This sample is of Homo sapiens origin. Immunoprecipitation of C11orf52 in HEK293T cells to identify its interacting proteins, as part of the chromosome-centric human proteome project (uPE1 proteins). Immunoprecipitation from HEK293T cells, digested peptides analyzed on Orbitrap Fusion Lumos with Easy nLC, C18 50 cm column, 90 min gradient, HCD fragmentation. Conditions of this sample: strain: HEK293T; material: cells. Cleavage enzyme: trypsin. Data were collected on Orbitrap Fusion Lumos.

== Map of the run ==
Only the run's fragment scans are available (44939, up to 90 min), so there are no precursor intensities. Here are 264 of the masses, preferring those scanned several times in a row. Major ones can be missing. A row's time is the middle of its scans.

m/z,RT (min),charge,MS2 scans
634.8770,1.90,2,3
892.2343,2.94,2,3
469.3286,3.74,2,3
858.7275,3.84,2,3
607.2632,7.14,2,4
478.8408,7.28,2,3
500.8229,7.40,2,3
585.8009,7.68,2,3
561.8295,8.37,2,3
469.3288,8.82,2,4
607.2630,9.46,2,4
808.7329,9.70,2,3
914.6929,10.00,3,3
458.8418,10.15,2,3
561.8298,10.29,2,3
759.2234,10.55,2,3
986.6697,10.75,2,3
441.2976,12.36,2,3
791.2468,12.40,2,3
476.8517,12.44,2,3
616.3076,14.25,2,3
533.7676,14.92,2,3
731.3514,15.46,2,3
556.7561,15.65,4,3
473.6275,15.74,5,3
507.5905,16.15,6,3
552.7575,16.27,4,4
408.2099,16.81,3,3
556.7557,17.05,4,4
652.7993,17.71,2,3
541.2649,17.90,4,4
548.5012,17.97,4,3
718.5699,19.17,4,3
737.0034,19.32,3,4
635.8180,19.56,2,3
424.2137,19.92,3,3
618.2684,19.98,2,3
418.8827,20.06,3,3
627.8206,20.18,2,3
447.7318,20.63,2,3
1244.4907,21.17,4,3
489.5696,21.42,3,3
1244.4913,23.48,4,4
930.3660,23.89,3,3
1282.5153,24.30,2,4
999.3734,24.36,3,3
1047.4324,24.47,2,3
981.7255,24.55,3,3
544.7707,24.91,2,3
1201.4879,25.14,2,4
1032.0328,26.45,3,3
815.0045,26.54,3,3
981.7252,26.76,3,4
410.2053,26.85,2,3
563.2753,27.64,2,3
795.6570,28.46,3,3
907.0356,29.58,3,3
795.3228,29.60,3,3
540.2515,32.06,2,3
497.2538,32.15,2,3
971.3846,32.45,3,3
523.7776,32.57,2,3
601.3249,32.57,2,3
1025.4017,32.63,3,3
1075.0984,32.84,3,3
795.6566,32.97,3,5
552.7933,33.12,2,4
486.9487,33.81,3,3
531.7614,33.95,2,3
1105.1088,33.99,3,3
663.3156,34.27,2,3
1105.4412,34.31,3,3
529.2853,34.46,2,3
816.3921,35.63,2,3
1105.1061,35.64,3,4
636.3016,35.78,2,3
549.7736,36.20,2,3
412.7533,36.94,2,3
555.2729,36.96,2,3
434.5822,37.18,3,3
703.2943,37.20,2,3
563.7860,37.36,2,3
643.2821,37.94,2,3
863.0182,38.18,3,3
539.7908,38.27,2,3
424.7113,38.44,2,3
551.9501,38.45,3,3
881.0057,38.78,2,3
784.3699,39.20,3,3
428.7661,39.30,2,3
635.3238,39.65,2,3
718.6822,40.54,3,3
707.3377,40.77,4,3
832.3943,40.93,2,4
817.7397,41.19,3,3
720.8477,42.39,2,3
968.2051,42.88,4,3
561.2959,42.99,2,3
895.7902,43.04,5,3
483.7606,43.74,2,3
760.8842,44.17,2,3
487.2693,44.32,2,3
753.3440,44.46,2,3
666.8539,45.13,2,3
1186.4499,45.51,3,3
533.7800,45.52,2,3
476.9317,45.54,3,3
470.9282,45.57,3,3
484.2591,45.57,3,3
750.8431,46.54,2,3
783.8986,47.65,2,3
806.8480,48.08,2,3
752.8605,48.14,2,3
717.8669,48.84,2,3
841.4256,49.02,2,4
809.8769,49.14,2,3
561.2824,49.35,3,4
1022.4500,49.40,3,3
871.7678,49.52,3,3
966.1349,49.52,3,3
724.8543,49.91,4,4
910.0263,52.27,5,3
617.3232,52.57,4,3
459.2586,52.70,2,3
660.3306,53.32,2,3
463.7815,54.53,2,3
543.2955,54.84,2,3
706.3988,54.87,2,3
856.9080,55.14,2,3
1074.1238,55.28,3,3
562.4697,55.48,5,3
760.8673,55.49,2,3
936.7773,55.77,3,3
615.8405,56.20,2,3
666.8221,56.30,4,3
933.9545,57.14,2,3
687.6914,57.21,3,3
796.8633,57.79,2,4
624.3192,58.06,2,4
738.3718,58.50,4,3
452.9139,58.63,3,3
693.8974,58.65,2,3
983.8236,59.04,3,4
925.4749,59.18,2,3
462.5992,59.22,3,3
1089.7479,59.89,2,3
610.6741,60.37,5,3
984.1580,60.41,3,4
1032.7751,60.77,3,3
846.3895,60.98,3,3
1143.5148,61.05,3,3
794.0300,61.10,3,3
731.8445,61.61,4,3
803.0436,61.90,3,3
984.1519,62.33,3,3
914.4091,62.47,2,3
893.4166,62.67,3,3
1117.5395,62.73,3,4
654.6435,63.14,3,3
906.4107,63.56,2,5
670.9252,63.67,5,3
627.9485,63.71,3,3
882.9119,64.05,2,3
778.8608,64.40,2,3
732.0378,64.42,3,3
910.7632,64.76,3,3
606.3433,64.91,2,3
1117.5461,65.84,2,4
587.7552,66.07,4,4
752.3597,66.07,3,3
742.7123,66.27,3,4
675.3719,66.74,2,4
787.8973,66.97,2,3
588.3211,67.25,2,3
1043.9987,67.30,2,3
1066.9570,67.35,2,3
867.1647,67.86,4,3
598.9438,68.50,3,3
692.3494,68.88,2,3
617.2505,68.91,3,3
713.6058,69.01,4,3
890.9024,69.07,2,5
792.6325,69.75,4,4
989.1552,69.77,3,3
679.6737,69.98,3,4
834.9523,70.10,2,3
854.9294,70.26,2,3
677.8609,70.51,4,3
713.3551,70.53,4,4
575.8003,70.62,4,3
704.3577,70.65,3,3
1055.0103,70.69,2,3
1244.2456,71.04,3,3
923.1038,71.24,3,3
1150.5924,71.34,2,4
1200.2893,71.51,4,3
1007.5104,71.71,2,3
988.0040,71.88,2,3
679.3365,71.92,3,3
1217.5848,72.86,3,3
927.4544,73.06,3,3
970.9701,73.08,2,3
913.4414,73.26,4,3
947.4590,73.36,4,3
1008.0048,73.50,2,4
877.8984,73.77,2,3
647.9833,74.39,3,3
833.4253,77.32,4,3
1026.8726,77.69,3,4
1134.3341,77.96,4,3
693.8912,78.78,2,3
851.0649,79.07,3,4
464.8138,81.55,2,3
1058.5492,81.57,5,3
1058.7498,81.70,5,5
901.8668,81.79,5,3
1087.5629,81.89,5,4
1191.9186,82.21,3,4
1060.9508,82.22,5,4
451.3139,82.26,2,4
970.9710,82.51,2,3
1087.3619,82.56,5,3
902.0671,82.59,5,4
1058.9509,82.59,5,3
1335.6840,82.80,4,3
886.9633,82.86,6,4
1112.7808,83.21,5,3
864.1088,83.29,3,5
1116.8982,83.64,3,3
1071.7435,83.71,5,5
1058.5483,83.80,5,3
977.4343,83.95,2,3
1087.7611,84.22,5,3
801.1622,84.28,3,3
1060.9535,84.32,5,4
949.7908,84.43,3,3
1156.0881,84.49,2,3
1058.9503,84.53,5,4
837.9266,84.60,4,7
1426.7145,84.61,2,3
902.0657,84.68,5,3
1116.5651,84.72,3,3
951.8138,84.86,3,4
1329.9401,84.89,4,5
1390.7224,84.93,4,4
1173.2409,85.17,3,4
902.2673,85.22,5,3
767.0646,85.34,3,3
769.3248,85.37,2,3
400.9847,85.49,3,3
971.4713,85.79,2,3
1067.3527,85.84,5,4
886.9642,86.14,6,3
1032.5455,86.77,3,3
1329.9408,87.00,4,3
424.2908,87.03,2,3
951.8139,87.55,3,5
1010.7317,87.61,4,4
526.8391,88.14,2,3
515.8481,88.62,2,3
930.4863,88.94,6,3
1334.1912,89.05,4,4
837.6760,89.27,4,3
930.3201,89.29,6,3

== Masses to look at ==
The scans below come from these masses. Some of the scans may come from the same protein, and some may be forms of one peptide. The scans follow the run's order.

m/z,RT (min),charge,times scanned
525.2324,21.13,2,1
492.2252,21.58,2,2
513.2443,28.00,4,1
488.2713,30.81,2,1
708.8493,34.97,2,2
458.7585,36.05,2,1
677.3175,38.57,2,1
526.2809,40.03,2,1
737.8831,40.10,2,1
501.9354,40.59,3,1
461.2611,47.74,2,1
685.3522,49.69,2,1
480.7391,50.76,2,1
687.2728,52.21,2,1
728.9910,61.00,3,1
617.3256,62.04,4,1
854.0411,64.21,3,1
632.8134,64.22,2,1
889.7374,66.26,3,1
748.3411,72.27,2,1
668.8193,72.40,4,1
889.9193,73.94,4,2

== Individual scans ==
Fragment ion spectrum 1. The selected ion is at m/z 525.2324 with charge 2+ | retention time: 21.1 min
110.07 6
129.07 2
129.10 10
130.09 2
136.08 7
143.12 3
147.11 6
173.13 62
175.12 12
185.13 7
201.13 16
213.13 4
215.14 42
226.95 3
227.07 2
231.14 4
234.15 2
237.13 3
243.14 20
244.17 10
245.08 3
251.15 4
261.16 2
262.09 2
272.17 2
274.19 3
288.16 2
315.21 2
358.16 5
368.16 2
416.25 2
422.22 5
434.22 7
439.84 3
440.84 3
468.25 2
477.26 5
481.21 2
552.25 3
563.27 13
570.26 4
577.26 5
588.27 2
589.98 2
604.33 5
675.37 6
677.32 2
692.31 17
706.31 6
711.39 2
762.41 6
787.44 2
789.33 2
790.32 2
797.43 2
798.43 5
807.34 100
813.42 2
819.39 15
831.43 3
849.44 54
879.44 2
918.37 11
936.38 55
Peaks accounted for: 175.12 y1, 274.19 y2, 434.22 y3, 563.27 y4, 692.31 y5, 807.34 y6, 936.38 y7, 243.14 b2, 358.16 b3, 789.33 y6-18, 790.32 y6-17, 918.37 y7-18, 215.14 a2, 227.07 internal ED-18, 245.08 internal ED
Ranked matches:
1. IEDEEC(cam)VR - almost certain, 99%

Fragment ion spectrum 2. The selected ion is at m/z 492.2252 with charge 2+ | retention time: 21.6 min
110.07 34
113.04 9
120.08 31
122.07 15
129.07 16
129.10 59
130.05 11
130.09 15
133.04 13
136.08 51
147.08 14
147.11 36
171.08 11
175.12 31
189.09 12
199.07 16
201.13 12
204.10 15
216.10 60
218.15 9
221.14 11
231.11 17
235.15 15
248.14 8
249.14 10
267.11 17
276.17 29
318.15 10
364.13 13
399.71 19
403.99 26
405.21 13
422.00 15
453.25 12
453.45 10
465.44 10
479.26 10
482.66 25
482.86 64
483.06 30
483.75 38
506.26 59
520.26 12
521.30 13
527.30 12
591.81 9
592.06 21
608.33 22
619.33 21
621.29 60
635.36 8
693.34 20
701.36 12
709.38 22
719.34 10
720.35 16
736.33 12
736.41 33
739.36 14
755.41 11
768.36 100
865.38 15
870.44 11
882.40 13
Peaks accounted for: 175.12 y1, 276.17 y2, 405.21 y3, 506.26 y4, 621.29 y5, 768.36 y6, 882.40 y7, 216.10 b2, 865.38 y7-17, 199.07 b2-17, 120.08 imm F
Ranked matches:
1. TNFDTETR - almost certain, 99%

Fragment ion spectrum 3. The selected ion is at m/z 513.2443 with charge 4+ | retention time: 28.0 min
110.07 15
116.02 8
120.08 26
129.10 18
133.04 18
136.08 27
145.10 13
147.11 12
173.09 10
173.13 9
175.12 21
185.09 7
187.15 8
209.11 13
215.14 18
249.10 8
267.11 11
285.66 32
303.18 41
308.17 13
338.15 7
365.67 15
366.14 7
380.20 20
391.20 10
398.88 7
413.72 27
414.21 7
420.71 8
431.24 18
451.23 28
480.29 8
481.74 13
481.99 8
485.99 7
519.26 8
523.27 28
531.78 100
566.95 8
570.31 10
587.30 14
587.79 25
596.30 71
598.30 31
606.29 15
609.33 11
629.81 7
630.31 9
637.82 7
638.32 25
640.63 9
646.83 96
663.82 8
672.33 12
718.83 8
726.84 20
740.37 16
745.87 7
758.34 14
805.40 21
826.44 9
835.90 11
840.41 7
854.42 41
Peaks accounted for: 175.12 y1, 303.18 y3, 431.24 y4, 805.40 y7, 531.78 y9(2+), 596.30 y10(2+), 646.83 y11(2+), 726.84 y12(2+), 835.90 y14(2+), 380.20 b3, 451.23 b4, 598.30 b5, 758.34 b6, 414.21 y4-17, 523.27 y9-17(2+), 587.30 y10-18(2+), 587.79 y10-17(2+), 637.82 y11-18(2+), 638.32 y11-17(2+), 215.14 a2, 570.31 a5, 209.11 internal HA, 249.10 internal EH-18, 267.11 internal EH, 338.15 internal EHA, 110.07 imm H, 120.08 imm F, 133.04 imm C(cam), 136.08 imm Y
Ranked matches:
1. LEHAFC(cam)TETRPYNQGAR - almost certain, 99%

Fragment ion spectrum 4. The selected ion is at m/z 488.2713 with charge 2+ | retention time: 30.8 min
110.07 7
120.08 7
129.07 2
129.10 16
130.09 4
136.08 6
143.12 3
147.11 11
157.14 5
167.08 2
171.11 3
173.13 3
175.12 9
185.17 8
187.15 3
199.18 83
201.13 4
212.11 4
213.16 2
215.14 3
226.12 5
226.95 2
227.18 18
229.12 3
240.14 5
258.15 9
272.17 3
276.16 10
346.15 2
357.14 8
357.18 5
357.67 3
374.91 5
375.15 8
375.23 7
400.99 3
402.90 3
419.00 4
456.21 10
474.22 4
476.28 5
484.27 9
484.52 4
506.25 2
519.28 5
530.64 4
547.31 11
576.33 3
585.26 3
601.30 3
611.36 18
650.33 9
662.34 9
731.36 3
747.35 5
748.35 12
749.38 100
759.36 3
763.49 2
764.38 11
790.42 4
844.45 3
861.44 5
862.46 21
Peaks accounted for: 147.11 y1, 276.16 y2, 375.23 y3, 476.28 y4, 547.31 y5, 662.34 y6, 749.38 y7, 862.46 y8, 227.18 b2, 129.10 y1-18, 130.09 y1-17, 258.15 y2-18, 731.36 y7-18, 844.45 y8-18, 199.18 a2, 173.13 internal LS-28, 201.13 internal LS, 229.12 internal VE, 375.15 internal SDAT
Ranked matches:
1. LLSDATVEK - almost certain, 99%

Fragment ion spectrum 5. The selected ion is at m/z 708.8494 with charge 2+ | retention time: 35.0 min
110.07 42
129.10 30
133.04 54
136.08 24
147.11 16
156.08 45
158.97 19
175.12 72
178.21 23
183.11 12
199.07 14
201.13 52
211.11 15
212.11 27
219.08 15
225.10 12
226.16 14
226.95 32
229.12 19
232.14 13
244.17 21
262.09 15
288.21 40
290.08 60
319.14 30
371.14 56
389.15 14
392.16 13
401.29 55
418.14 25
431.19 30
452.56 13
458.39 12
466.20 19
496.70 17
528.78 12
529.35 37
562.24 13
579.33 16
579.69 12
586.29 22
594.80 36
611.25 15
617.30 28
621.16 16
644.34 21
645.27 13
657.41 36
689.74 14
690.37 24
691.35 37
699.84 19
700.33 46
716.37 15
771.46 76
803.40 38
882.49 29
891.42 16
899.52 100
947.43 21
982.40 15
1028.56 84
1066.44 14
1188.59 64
Peaks accounted for: 175.12 y1, 288.21 y2, 401.29 y3, 529.35 y4, 657.41 y5, 771.46 y6, 899.52 y7, 1028.56 y8, 1188.59 y9, 594.80 y9(2+), 229.12 b2, 389.15 b3, 882.49 y7-17, 586.29 y9-17(2+), 211.11 b2-18, 371.14 b3-18, 201.13 a2, 262.09 internal C(cam)E-28, 290.08 internal C(cam)E, 418.14 internal C(cam)EQ, 133.04 imm C(cam)
Ranked matches:
1. EVC(cam)EQNQQLLR - almost certain, 99%

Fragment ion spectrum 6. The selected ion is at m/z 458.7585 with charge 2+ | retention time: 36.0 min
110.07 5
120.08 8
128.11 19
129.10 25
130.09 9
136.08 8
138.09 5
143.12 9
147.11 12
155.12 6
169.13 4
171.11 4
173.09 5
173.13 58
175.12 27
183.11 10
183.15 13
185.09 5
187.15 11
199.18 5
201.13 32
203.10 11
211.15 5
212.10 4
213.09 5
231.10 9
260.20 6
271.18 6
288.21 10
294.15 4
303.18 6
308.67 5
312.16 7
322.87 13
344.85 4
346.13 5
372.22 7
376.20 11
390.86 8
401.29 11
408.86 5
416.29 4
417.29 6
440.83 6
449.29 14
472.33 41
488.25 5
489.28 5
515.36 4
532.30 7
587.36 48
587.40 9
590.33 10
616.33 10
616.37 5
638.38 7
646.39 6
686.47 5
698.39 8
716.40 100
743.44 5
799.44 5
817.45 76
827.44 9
Peaks accounted for: 175.12 y1, 288.21 y2, 401.29 y3, 472.33 y4, 587.36 y5, 716.40 y6, 817.45 y7, 201.13 b2, 271.18 y2-17, 698.39 y6-18, 799.44 y7-18, 183.11 b2-18, 312.16 b3-18, 173.13 a2, 203.10 internal TE-28, 213.09 internal TE-18, 231.10 internal TE, 346.13 internal TED
Ranked matches:
1. VTEDALIR - almost certain, 99%

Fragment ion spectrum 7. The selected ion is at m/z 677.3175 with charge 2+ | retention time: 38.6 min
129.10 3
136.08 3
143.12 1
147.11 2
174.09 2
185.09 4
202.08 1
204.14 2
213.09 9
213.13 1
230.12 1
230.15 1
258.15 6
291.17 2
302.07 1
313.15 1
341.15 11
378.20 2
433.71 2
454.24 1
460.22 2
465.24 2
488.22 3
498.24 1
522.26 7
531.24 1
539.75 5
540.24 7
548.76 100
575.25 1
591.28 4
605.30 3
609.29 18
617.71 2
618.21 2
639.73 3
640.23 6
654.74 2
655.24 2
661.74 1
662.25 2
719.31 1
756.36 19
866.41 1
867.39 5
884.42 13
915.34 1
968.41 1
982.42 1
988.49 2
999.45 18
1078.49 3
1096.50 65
Peaks accounted for: 147.11 y1, 1096.50 y8, 548.76 y8(2+), 258.15 b2, 1078.49 b8, 539.75 b8(2+), 129.10 y1-18, 540.24 y8-17(2+), 531.24 b8-17(2+), 230.15 a2, 136.08 imm Y
Ranked matches:
1. KEYDQEREEK - about even, 45%

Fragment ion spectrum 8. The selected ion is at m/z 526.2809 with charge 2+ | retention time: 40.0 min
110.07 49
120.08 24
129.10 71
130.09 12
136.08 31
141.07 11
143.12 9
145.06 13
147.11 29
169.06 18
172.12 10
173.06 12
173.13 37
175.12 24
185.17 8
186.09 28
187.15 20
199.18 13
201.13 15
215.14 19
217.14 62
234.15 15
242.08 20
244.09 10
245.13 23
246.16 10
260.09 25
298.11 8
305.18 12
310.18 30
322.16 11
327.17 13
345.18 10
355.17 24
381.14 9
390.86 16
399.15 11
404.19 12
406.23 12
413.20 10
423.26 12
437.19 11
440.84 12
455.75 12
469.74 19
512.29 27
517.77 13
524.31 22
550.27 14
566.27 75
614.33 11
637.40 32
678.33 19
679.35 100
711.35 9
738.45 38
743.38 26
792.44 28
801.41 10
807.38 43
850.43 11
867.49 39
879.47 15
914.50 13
Peaks accounted for: none made
Ranked matches: unknown

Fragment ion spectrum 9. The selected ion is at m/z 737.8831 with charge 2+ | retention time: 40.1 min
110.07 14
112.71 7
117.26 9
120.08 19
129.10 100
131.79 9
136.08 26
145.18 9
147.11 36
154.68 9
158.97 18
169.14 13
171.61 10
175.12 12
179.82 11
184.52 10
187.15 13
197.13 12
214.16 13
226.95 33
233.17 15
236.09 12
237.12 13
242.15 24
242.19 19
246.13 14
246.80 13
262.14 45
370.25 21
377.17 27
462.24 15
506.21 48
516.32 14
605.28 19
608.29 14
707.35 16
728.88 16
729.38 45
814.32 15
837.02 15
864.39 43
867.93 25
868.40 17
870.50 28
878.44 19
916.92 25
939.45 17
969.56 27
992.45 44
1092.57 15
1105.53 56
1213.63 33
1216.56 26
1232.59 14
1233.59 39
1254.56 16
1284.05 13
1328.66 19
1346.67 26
Peaks accounted for: 147.11 y1, 262.14 y2, 377.17 y3, 506.21 y4, 605.28 y5, 864.39 y7, 992.45 y8, 1105.53 y9, 1233.59 y10, 1346.67 y11, 242.19 b2, 370.25 b3, 870.50 b7, 969.56 b8, 1213.63 b10, 1328.66 b11, 129.10 y1-18, 1216.56 y10-17, 608.29 y10-18(2+), 728.88 precursor-18(2+), 729.38 precursor-17(2+), 214.16 internal LQ-28, 242.15 internal LQ
Ranked matches:
1. KLQIQC(cam)VVEDDK - almost certain, 99%

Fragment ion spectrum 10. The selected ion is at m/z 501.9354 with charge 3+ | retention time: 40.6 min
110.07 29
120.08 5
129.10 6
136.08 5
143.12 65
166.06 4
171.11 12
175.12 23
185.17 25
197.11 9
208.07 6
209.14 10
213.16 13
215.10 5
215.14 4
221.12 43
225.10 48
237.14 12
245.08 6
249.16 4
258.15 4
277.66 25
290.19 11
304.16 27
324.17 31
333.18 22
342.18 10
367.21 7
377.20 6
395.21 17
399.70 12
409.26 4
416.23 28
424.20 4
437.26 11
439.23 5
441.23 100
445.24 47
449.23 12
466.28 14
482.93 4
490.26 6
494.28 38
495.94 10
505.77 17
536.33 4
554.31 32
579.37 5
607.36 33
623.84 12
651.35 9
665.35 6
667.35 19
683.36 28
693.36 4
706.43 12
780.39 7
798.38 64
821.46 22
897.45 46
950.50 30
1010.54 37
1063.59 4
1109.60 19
Peaks accounted for: 175.12 y1, 304.16 y2, 441.23 y3, 221.12 y3(2+), 554.31 y4, 277.66 y4(2+), 683.36 y5, 342.18 y5(2+), 798.38 y6, 399.70 y6(2+), 897.45 y7, 449.23 y7(2+), 1010.54 y8, 505.77 y8(2+), 1109.60 y9, 623.84 y10(2+), 416.23 y10(3+), 667.35 y11(2+), 445.24 y11(3+), 482.93 y12(3+), 171.11 b2, 258.15 b3, 395.21 b4, 494.28 b5, 607.36 b6, 706.43 b7, 821.46 b8, 950.50 b9, 1063.59 b10, 665.35 b12(2+), 424.20 y3-17, 333.18 y5-18(2+), 377.20 b4-18, 143.12 a2, 367.21 a4, 466.28 a5, 579.37 a6, 495.94 precursor-18(3+), 185.17 internal VI-28, 197.11 internal SH-28, 209.14 internal HV-28, 213.16 internal VI, 215.10 internal VD, 225.10 internal SH, 237.14 internal HV, 245.08 internal DE, 324.17 internal SHV, 437.26 internal ISHV, 110.07 imm H
Ranked matches:
1. GISHVIVDEIHER - almost certain, 99%

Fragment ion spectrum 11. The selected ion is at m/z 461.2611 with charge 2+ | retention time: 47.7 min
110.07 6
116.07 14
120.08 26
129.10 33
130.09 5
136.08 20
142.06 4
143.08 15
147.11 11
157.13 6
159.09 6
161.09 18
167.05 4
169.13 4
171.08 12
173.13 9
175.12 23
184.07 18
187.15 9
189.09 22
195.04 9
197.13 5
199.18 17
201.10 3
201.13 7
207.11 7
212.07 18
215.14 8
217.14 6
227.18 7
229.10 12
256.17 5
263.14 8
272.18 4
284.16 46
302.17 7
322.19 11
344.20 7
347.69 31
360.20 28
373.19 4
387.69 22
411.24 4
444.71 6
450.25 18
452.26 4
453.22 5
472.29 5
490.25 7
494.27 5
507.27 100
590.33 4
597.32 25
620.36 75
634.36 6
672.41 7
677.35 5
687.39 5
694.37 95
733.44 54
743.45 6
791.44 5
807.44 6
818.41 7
Peaks accounted for: 175.12 y1, 360.20 y3, 507.27 y4, 620.36 y5, 733.44 y6, 189.09 b2, 302.17 b3, 490.25 y4-17, 171.08 b2-18, 284.16 b3-18, 161.09 a2, 452.26 precursor-18(2+), 187.15 internal TL-28, 197.13 internal TL-18, 199.18 internal LL-28, 215.14 internal TL, 227.18 internal LL, 120.08 imm F
Ranked matches:
1. STLLFGQR - almost certain, 99%

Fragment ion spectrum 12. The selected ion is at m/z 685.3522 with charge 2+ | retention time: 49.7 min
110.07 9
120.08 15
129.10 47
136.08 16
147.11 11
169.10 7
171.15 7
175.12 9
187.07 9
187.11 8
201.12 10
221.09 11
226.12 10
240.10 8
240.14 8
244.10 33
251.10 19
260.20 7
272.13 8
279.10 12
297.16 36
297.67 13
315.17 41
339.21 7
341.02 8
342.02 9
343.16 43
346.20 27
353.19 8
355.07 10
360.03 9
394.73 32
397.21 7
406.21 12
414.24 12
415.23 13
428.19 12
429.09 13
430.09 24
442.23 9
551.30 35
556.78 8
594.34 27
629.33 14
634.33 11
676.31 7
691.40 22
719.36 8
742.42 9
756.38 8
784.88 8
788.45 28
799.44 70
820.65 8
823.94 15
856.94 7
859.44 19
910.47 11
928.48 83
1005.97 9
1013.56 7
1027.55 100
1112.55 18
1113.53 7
Peaks accounted for: 147.11 y1, 415.23 y4, 629.33 y6, 742.42 y7, 799.44 y8, 928.48 y9, 1027.55 y10, 187.07 b2, 244.10 b3, 343.16 b4, 442.23 b5, 129.10 y1-18, 910.47 y9-18, 315.17 a4, 414.24 a5, 272.13 internal DGV
Ranked matches:
1. ADGVVEGIDVNGPK - almost certain, 99%

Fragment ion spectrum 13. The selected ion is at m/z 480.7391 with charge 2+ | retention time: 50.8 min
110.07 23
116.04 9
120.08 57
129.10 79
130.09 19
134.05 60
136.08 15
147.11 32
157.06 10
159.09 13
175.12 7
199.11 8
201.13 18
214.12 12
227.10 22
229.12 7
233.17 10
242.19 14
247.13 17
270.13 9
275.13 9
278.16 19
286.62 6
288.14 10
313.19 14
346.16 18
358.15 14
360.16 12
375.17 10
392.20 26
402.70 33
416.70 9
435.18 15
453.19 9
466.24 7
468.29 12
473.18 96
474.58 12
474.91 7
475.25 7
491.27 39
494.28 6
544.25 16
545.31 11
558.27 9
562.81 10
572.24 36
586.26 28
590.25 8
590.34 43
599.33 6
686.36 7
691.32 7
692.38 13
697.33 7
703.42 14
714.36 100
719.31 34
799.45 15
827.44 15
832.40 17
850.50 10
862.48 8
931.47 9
Peaks accounted for: 134.05 y1, 247.13 y2, 242.19 b2, 468.29 b4, 599.33 b5, 714.36 b6, 827.44 b7, 116.04 y1-18, 229.12 y2-18, 697.33 b6-17, 686.36 a6, 799.45 a7
Ranked matches:
1. KLPEMDID - almost certain, 99%

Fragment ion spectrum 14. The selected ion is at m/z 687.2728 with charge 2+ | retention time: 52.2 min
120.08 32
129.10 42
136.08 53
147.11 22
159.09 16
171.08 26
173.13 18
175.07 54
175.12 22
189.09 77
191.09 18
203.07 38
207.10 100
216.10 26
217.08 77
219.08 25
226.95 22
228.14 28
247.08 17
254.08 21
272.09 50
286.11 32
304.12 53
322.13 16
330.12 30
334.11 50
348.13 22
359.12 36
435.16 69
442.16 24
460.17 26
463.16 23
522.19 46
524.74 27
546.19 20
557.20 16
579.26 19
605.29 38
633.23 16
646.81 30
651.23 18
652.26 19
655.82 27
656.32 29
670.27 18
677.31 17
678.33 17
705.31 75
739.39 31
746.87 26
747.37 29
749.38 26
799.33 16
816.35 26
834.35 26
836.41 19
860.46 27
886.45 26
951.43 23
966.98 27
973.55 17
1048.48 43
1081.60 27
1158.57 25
Peaks accounted for: 207.10 y2, 322.13 y3, 203.07 b2, 705.31 b7, 834.35 b8, 189.09 y2-18, 304.12 y3-18, 435.16 y4-18, 522.19 y5-18, 651.23 y6-18, 272.09 b3-18, 359.12 b4-18, 460.17 b5-18, 816.35 b8-18, 175.07 a2, 677.31 a7, 330.12 internal ESM-18, 334.11 internal SMD, 348.13 internal ESM, 463.16 internal ESMD
Ranked matches:
1. DSSSTNLESMDTS - highly likely, 90%

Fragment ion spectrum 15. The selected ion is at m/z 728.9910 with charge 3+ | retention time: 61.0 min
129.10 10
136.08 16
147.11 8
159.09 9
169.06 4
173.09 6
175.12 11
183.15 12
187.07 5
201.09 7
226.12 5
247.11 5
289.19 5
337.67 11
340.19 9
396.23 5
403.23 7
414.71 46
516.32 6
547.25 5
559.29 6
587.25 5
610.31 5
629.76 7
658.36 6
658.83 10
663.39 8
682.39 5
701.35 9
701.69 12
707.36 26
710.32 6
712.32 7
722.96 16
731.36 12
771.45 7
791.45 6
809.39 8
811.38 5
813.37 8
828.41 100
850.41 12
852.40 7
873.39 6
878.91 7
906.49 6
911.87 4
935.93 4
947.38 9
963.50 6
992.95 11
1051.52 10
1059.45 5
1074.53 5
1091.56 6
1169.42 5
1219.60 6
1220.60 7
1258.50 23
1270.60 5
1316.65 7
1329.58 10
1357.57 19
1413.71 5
Peaks accounted for: 175.12 y1, 337.67 y5(2+), 731.36 y6, 828.41 y7, 414.71 y7(2+), 878.91 y17(2+), 935.93 y18(2+), 992.95 y19(2+), 201.09 b2, 1258.50 b13, 1357.57 b14, 811.38 y7-17, 173.09 a2, 1329.58 a14, 136.08 imm Y, 159.09 imm W
Ranked matches:
1. AENNSEVGASGYGVPGPTWDR, carrying a sodium ion in place of a proton (+21.982 Da) at an undetermined site - about even, 40%

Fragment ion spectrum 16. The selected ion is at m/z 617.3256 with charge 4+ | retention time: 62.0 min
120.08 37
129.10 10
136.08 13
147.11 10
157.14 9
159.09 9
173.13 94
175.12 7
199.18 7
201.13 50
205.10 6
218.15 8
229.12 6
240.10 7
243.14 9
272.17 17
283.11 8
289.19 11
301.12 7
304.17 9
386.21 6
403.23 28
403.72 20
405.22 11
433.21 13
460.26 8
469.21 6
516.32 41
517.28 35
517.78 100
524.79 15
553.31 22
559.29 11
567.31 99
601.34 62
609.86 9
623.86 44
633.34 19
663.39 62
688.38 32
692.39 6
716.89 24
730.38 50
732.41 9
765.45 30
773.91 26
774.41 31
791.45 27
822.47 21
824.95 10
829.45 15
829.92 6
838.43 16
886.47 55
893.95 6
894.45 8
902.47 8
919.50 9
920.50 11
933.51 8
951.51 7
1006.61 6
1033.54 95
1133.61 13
Peaks accounted for: 147.11 y1, 218.15 y2, 289.19 y3, 403.23 y4, 516.32 y5, 663.39 y6, 791.45 y7, 920.50 y8, 692.39 b6, 403.72 b7(2+), 460.26 b8(2+), 517.78 b9(2+), 1133.61 b10, 567.31 b10(2+), 623.86 b11(2+), 688.38 b12(2+), 716.89 b13(2+), 773.91 b14(2+), 838.43 b15(2+), 559.29 b15(3+), 129.10 y1-18, 201.13 y2-17, 386.21 y4-17, 829.92 b15-17(2+), 893.95 b16-17(2+), 229.12 internal ID, 243.14 internal LE, 283.11 internal EGN-18, 301.12 internal EGN, 120.08 imm F, 774.41 b14(2+) iso1, 894.45 b16-17(2+) iso1
Ranked matches:
1. VRLGEHNIDVLEGNEQFINAAK - almost certain, 99%

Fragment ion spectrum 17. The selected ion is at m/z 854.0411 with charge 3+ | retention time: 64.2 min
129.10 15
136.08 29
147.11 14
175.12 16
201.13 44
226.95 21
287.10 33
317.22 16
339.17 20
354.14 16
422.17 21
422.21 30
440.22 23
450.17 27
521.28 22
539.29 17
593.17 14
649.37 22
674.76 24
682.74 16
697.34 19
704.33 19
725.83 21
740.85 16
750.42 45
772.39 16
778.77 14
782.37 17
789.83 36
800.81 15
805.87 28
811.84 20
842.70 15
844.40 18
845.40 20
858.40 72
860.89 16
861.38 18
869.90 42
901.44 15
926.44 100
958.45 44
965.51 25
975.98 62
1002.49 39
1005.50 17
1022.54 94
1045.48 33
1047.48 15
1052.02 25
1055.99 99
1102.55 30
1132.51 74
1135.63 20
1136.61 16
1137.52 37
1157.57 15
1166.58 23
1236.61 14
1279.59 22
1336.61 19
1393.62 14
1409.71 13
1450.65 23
Peaks accounted for: 175.12 y1, 858.40 y7, 1236.61 y10, 805.87 y13(2+), 869.90 y14(2+), 926.44 y15(2+), 975.98 y16(2+), 1055.99 y17(2+), 1137.52 y18(2+), 287.10 b3, 450.17 b4, 860.89 y14-18(2+), 861.38 y14-17(2+), 1047.48 y17-17(2+), 593.17 b5-17, 422.17 a4, 136.08 imm Y
Ranked matches:
1. N(deam)GNYC(cam)VLQMDQSYKPDENEVR - more likely than not, 75%
2. NGN(deam)YC(cam)VLQMDQSYKPDENEVR - less likely, 10%
The peaks do not settle the modification site.

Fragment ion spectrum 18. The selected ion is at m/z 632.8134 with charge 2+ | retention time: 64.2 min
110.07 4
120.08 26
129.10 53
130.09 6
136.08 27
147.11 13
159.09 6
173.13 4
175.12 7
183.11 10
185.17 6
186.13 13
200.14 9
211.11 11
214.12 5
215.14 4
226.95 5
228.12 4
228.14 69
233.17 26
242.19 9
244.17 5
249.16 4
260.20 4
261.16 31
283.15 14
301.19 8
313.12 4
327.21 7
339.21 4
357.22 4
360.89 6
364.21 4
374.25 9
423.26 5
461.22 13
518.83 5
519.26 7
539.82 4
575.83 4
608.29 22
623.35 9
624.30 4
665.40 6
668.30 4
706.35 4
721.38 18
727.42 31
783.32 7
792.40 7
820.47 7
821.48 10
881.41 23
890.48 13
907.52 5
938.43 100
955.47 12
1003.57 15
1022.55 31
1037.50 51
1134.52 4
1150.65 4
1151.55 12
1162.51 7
Peaks accounted for: 147.11 y1, 244.17 y2, 301.19 y3, 461.22 y4, 608.29 y5, 721.38 y6, 881.41 y7, 938.43 y8, 1037.50 y9, 519.26 y9(2+), 1151.55 y10, 228.14 b2, 327.21 b3, 129.10 y1-18, 130.09 y1-17, 1134.52 y10-17, 211.11 b2-17, 200.14 a2, 624.30 precursor-17(2+), 186.13 internal NV-28, 214.12 internal NV, 233.17 internal IF-28, 261.16 internal IF, 120.08 imm F
Ranked matches:
1. INVGC(cam)IFC(cam)GPK - almost certain, 99%

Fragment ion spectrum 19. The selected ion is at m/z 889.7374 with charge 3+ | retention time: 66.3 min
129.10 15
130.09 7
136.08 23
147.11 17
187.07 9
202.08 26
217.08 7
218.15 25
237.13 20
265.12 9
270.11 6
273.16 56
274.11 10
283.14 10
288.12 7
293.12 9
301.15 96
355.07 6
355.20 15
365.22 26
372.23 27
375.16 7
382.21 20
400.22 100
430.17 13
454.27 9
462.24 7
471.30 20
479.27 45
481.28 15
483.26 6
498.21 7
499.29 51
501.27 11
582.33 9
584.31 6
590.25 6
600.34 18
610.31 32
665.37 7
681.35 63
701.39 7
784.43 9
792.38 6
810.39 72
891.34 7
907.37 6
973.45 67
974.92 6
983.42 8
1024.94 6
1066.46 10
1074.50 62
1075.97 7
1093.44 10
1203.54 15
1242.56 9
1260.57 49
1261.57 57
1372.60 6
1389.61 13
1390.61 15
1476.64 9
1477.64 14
Peaks accounted for: 147.11 y1, 973.45 b10, 1203.54 b12, 129.10 y1-18, 130.09 y1-17, 355.20 b4-18
Ranked matches:
1. TTGLEEAAEAETAKDNGEAEDQEEK at M+2 - about even, 40%
2. TTGLEEAAEAETAKDN(deam)GEAEDQEEK at M+1 - less likely, 5%
3. FTAPLLAATSEHNC(cam)EEDDIAGYDK - less likely, 5%

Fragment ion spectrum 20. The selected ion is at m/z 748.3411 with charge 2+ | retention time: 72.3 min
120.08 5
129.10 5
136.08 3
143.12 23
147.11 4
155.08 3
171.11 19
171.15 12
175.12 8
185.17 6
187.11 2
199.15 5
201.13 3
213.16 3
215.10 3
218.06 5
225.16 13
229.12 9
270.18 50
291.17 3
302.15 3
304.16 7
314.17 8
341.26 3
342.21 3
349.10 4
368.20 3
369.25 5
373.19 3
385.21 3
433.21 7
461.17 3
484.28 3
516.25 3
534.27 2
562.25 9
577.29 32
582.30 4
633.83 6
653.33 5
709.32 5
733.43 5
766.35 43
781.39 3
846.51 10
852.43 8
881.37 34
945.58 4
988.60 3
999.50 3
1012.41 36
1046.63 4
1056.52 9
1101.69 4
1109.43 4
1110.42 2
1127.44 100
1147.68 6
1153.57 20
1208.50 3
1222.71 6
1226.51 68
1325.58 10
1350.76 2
Peaks accounted for: 175.12 y1, 304.16 y2, 433.21 y3, 562.25 y4, 709.32 y5, 766.35 y6, 881.37 y7, 1012.41 y8, 1127.44 y9, 1226.51 y10, 1325.58 y11, 171.11 b2, 270.18 b3, 369.25 b4, 484.28 b5, 1109.43 y9-18, 1110.42 y9-17, 1208.50 y10-18, 143.12 a2, 341.26 a4, 171.15 internal VV-28, 185.17 internal LV-28, 187.11 internal VD-28, 199.15 internal VV, 213.16 internal LV, 215.10 internal VD, 314.17 internal VVD, 461.17 internal VDMD, 120.08 imm F
Ranked matches:
1. GLVVDMDGFEEER - almost certain, 99%

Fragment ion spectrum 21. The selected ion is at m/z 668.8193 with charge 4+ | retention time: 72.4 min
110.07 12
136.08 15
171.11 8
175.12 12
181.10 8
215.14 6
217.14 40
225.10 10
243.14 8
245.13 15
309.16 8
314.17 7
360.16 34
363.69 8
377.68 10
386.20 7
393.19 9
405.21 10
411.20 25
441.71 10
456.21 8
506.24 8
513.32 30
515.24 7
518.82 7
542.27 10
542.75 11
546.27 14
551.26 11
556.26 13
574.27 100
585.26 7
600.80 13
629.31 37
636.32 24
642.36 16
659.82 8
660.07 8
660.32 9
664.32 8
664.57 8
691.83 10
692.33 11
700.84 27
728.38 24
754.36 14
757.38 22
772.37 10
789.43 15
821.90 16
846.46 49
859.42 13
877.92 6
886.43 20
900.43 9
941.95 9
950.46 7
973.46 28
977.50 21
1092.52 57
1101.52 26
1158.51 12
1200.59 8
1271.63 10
Peaks accounted for: 175.12 y1, 405.21 y3, 542.27 y4, 629.31 y5, 728.38 y6, 859.42 y7, 973.46 y8, 1101.52 y9, 551.26 y9(2+), 1200.59 y10, 600.80 y10(2+), 1271.63 y11, 636.32 y11(2+), 700.84 y12(2+), 757.38 y13(2+), 821.90 y14(2+), 886.43 y15(2+), 950.46 y16(2+), 754.36 y19(3+), 225.10 b2, 411.20 b4, 574.27 b5, 772.37 b7, 900.43 b8, 515.24 b9(2+), 1158.51 b10, 542.75 y9-17(2+), 691.83 y12-18(2+), 692.33 y12-17(2+), 877.92 y15-17(2+), 941.95 y16-17(2+), 393.19 b4-18, 556.26 b5-18, 377.68 b7-18(2+), 441.71 b8-18(2+), 506.24 b9-18(2+), 546.27 a5, 664.32 precursor-17(4+), 171.11 internal AV, 215.14 internal EL-28, 243.14 internal EL, 314.17 internal LEA, 456.21 internal PTQE, 585.26 internal PTQEE, 110.07 imm H, 136.08 imm Y, 664.57 precursor-17(4+) iso1
Ranked matches:
1. HSSVYPTQEELEAVQNMVSHTER at M+1 - highly likely, 90%

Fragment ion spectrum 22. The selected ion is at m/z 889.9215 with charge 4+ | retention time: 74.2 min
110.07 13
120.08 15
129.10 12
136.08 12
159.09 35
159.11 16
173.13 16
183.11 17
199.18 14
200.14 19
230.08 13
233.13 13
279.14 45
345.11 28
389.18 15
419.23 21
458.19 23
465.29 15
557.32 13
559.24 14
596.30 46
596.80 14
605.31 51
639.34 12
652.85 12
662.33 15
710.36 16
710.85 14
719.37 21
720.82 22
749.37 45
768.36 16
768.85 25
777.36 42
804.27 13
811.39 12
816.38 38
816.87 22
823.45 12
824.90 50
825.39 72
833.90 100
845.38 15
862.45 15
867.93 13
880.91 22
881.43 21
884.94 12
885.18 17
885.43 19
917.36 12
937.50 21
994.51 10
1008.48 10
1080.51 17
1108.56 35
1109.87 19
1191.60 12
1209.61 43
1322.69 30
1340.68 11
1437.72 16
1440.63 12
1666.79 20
Peaks accounted for: none made
Ranked matches: no reliable match

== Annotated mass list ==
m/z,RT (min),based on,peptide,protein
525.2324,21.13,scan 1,IEDEEC(cam)VR,CDC73
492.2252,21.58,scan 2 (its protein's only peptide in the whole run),TNFDTETR,CEP97 (rests on one peptide)
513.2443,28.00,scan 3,LEHAFC(cam)TETRPYNQGAR,MRI1
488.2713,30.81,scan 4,LLSDATVEK,FAM50A
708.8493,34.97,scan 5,EVC(cam)EQNQQLLR,KIF4A
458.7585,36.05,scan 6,VTEDALIR,PDE12
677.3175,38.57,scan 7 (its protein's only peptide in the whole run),KEYDQEREEK (only a guess),"GOLGA4, if the peptide is right (rests on one peptide)"
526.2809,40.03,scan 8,unknown,-
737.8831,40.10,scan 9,KLQIQC(cam)VVEDDK,EEF1D (or a close relative)
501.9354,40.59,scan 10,GISHVIVDEIHER,DHX9
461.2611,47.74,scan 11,STLLFGQR,KIF5B
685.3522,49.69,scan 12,ADGVVEGIDVNGPK,UBXN7
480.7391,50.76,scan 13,KLPEMDID,HSPA4
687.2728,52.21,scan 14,DSSSTNLESMDTS,CAND1
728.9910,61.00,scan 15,"AENNSEVGASGYGVPGPTWDR and a sodium ion in place of a proton (+21.982 Da), position not fixed by the fragments (only a guess)","DHX9, if the peptide is right"
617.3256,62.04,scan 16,VRLGEHNIDVLEGNEQFINAAK,"Trypsin (P00761) of Sus scrofa, a contaminant"
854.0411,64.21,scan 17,N(deam)GNYC(cam)VLQMDQSYKPDENEVR (site uncertain),ATIC
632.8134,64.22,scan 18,INVGC(cam)IFC(cam)GPK,HBS1L
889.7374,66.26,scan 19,TTGLEEAAEAETAKDNGEAEDQEEK at M+2 (only a guess),"SRPK2, if the peptide is right"
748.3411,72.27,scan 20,GLVVDMDGFEEER,AARS1
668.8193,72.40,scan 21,HSSVYPTQEELEAVQNMVSHTER at M+1,-
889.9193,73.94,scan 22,unknown,-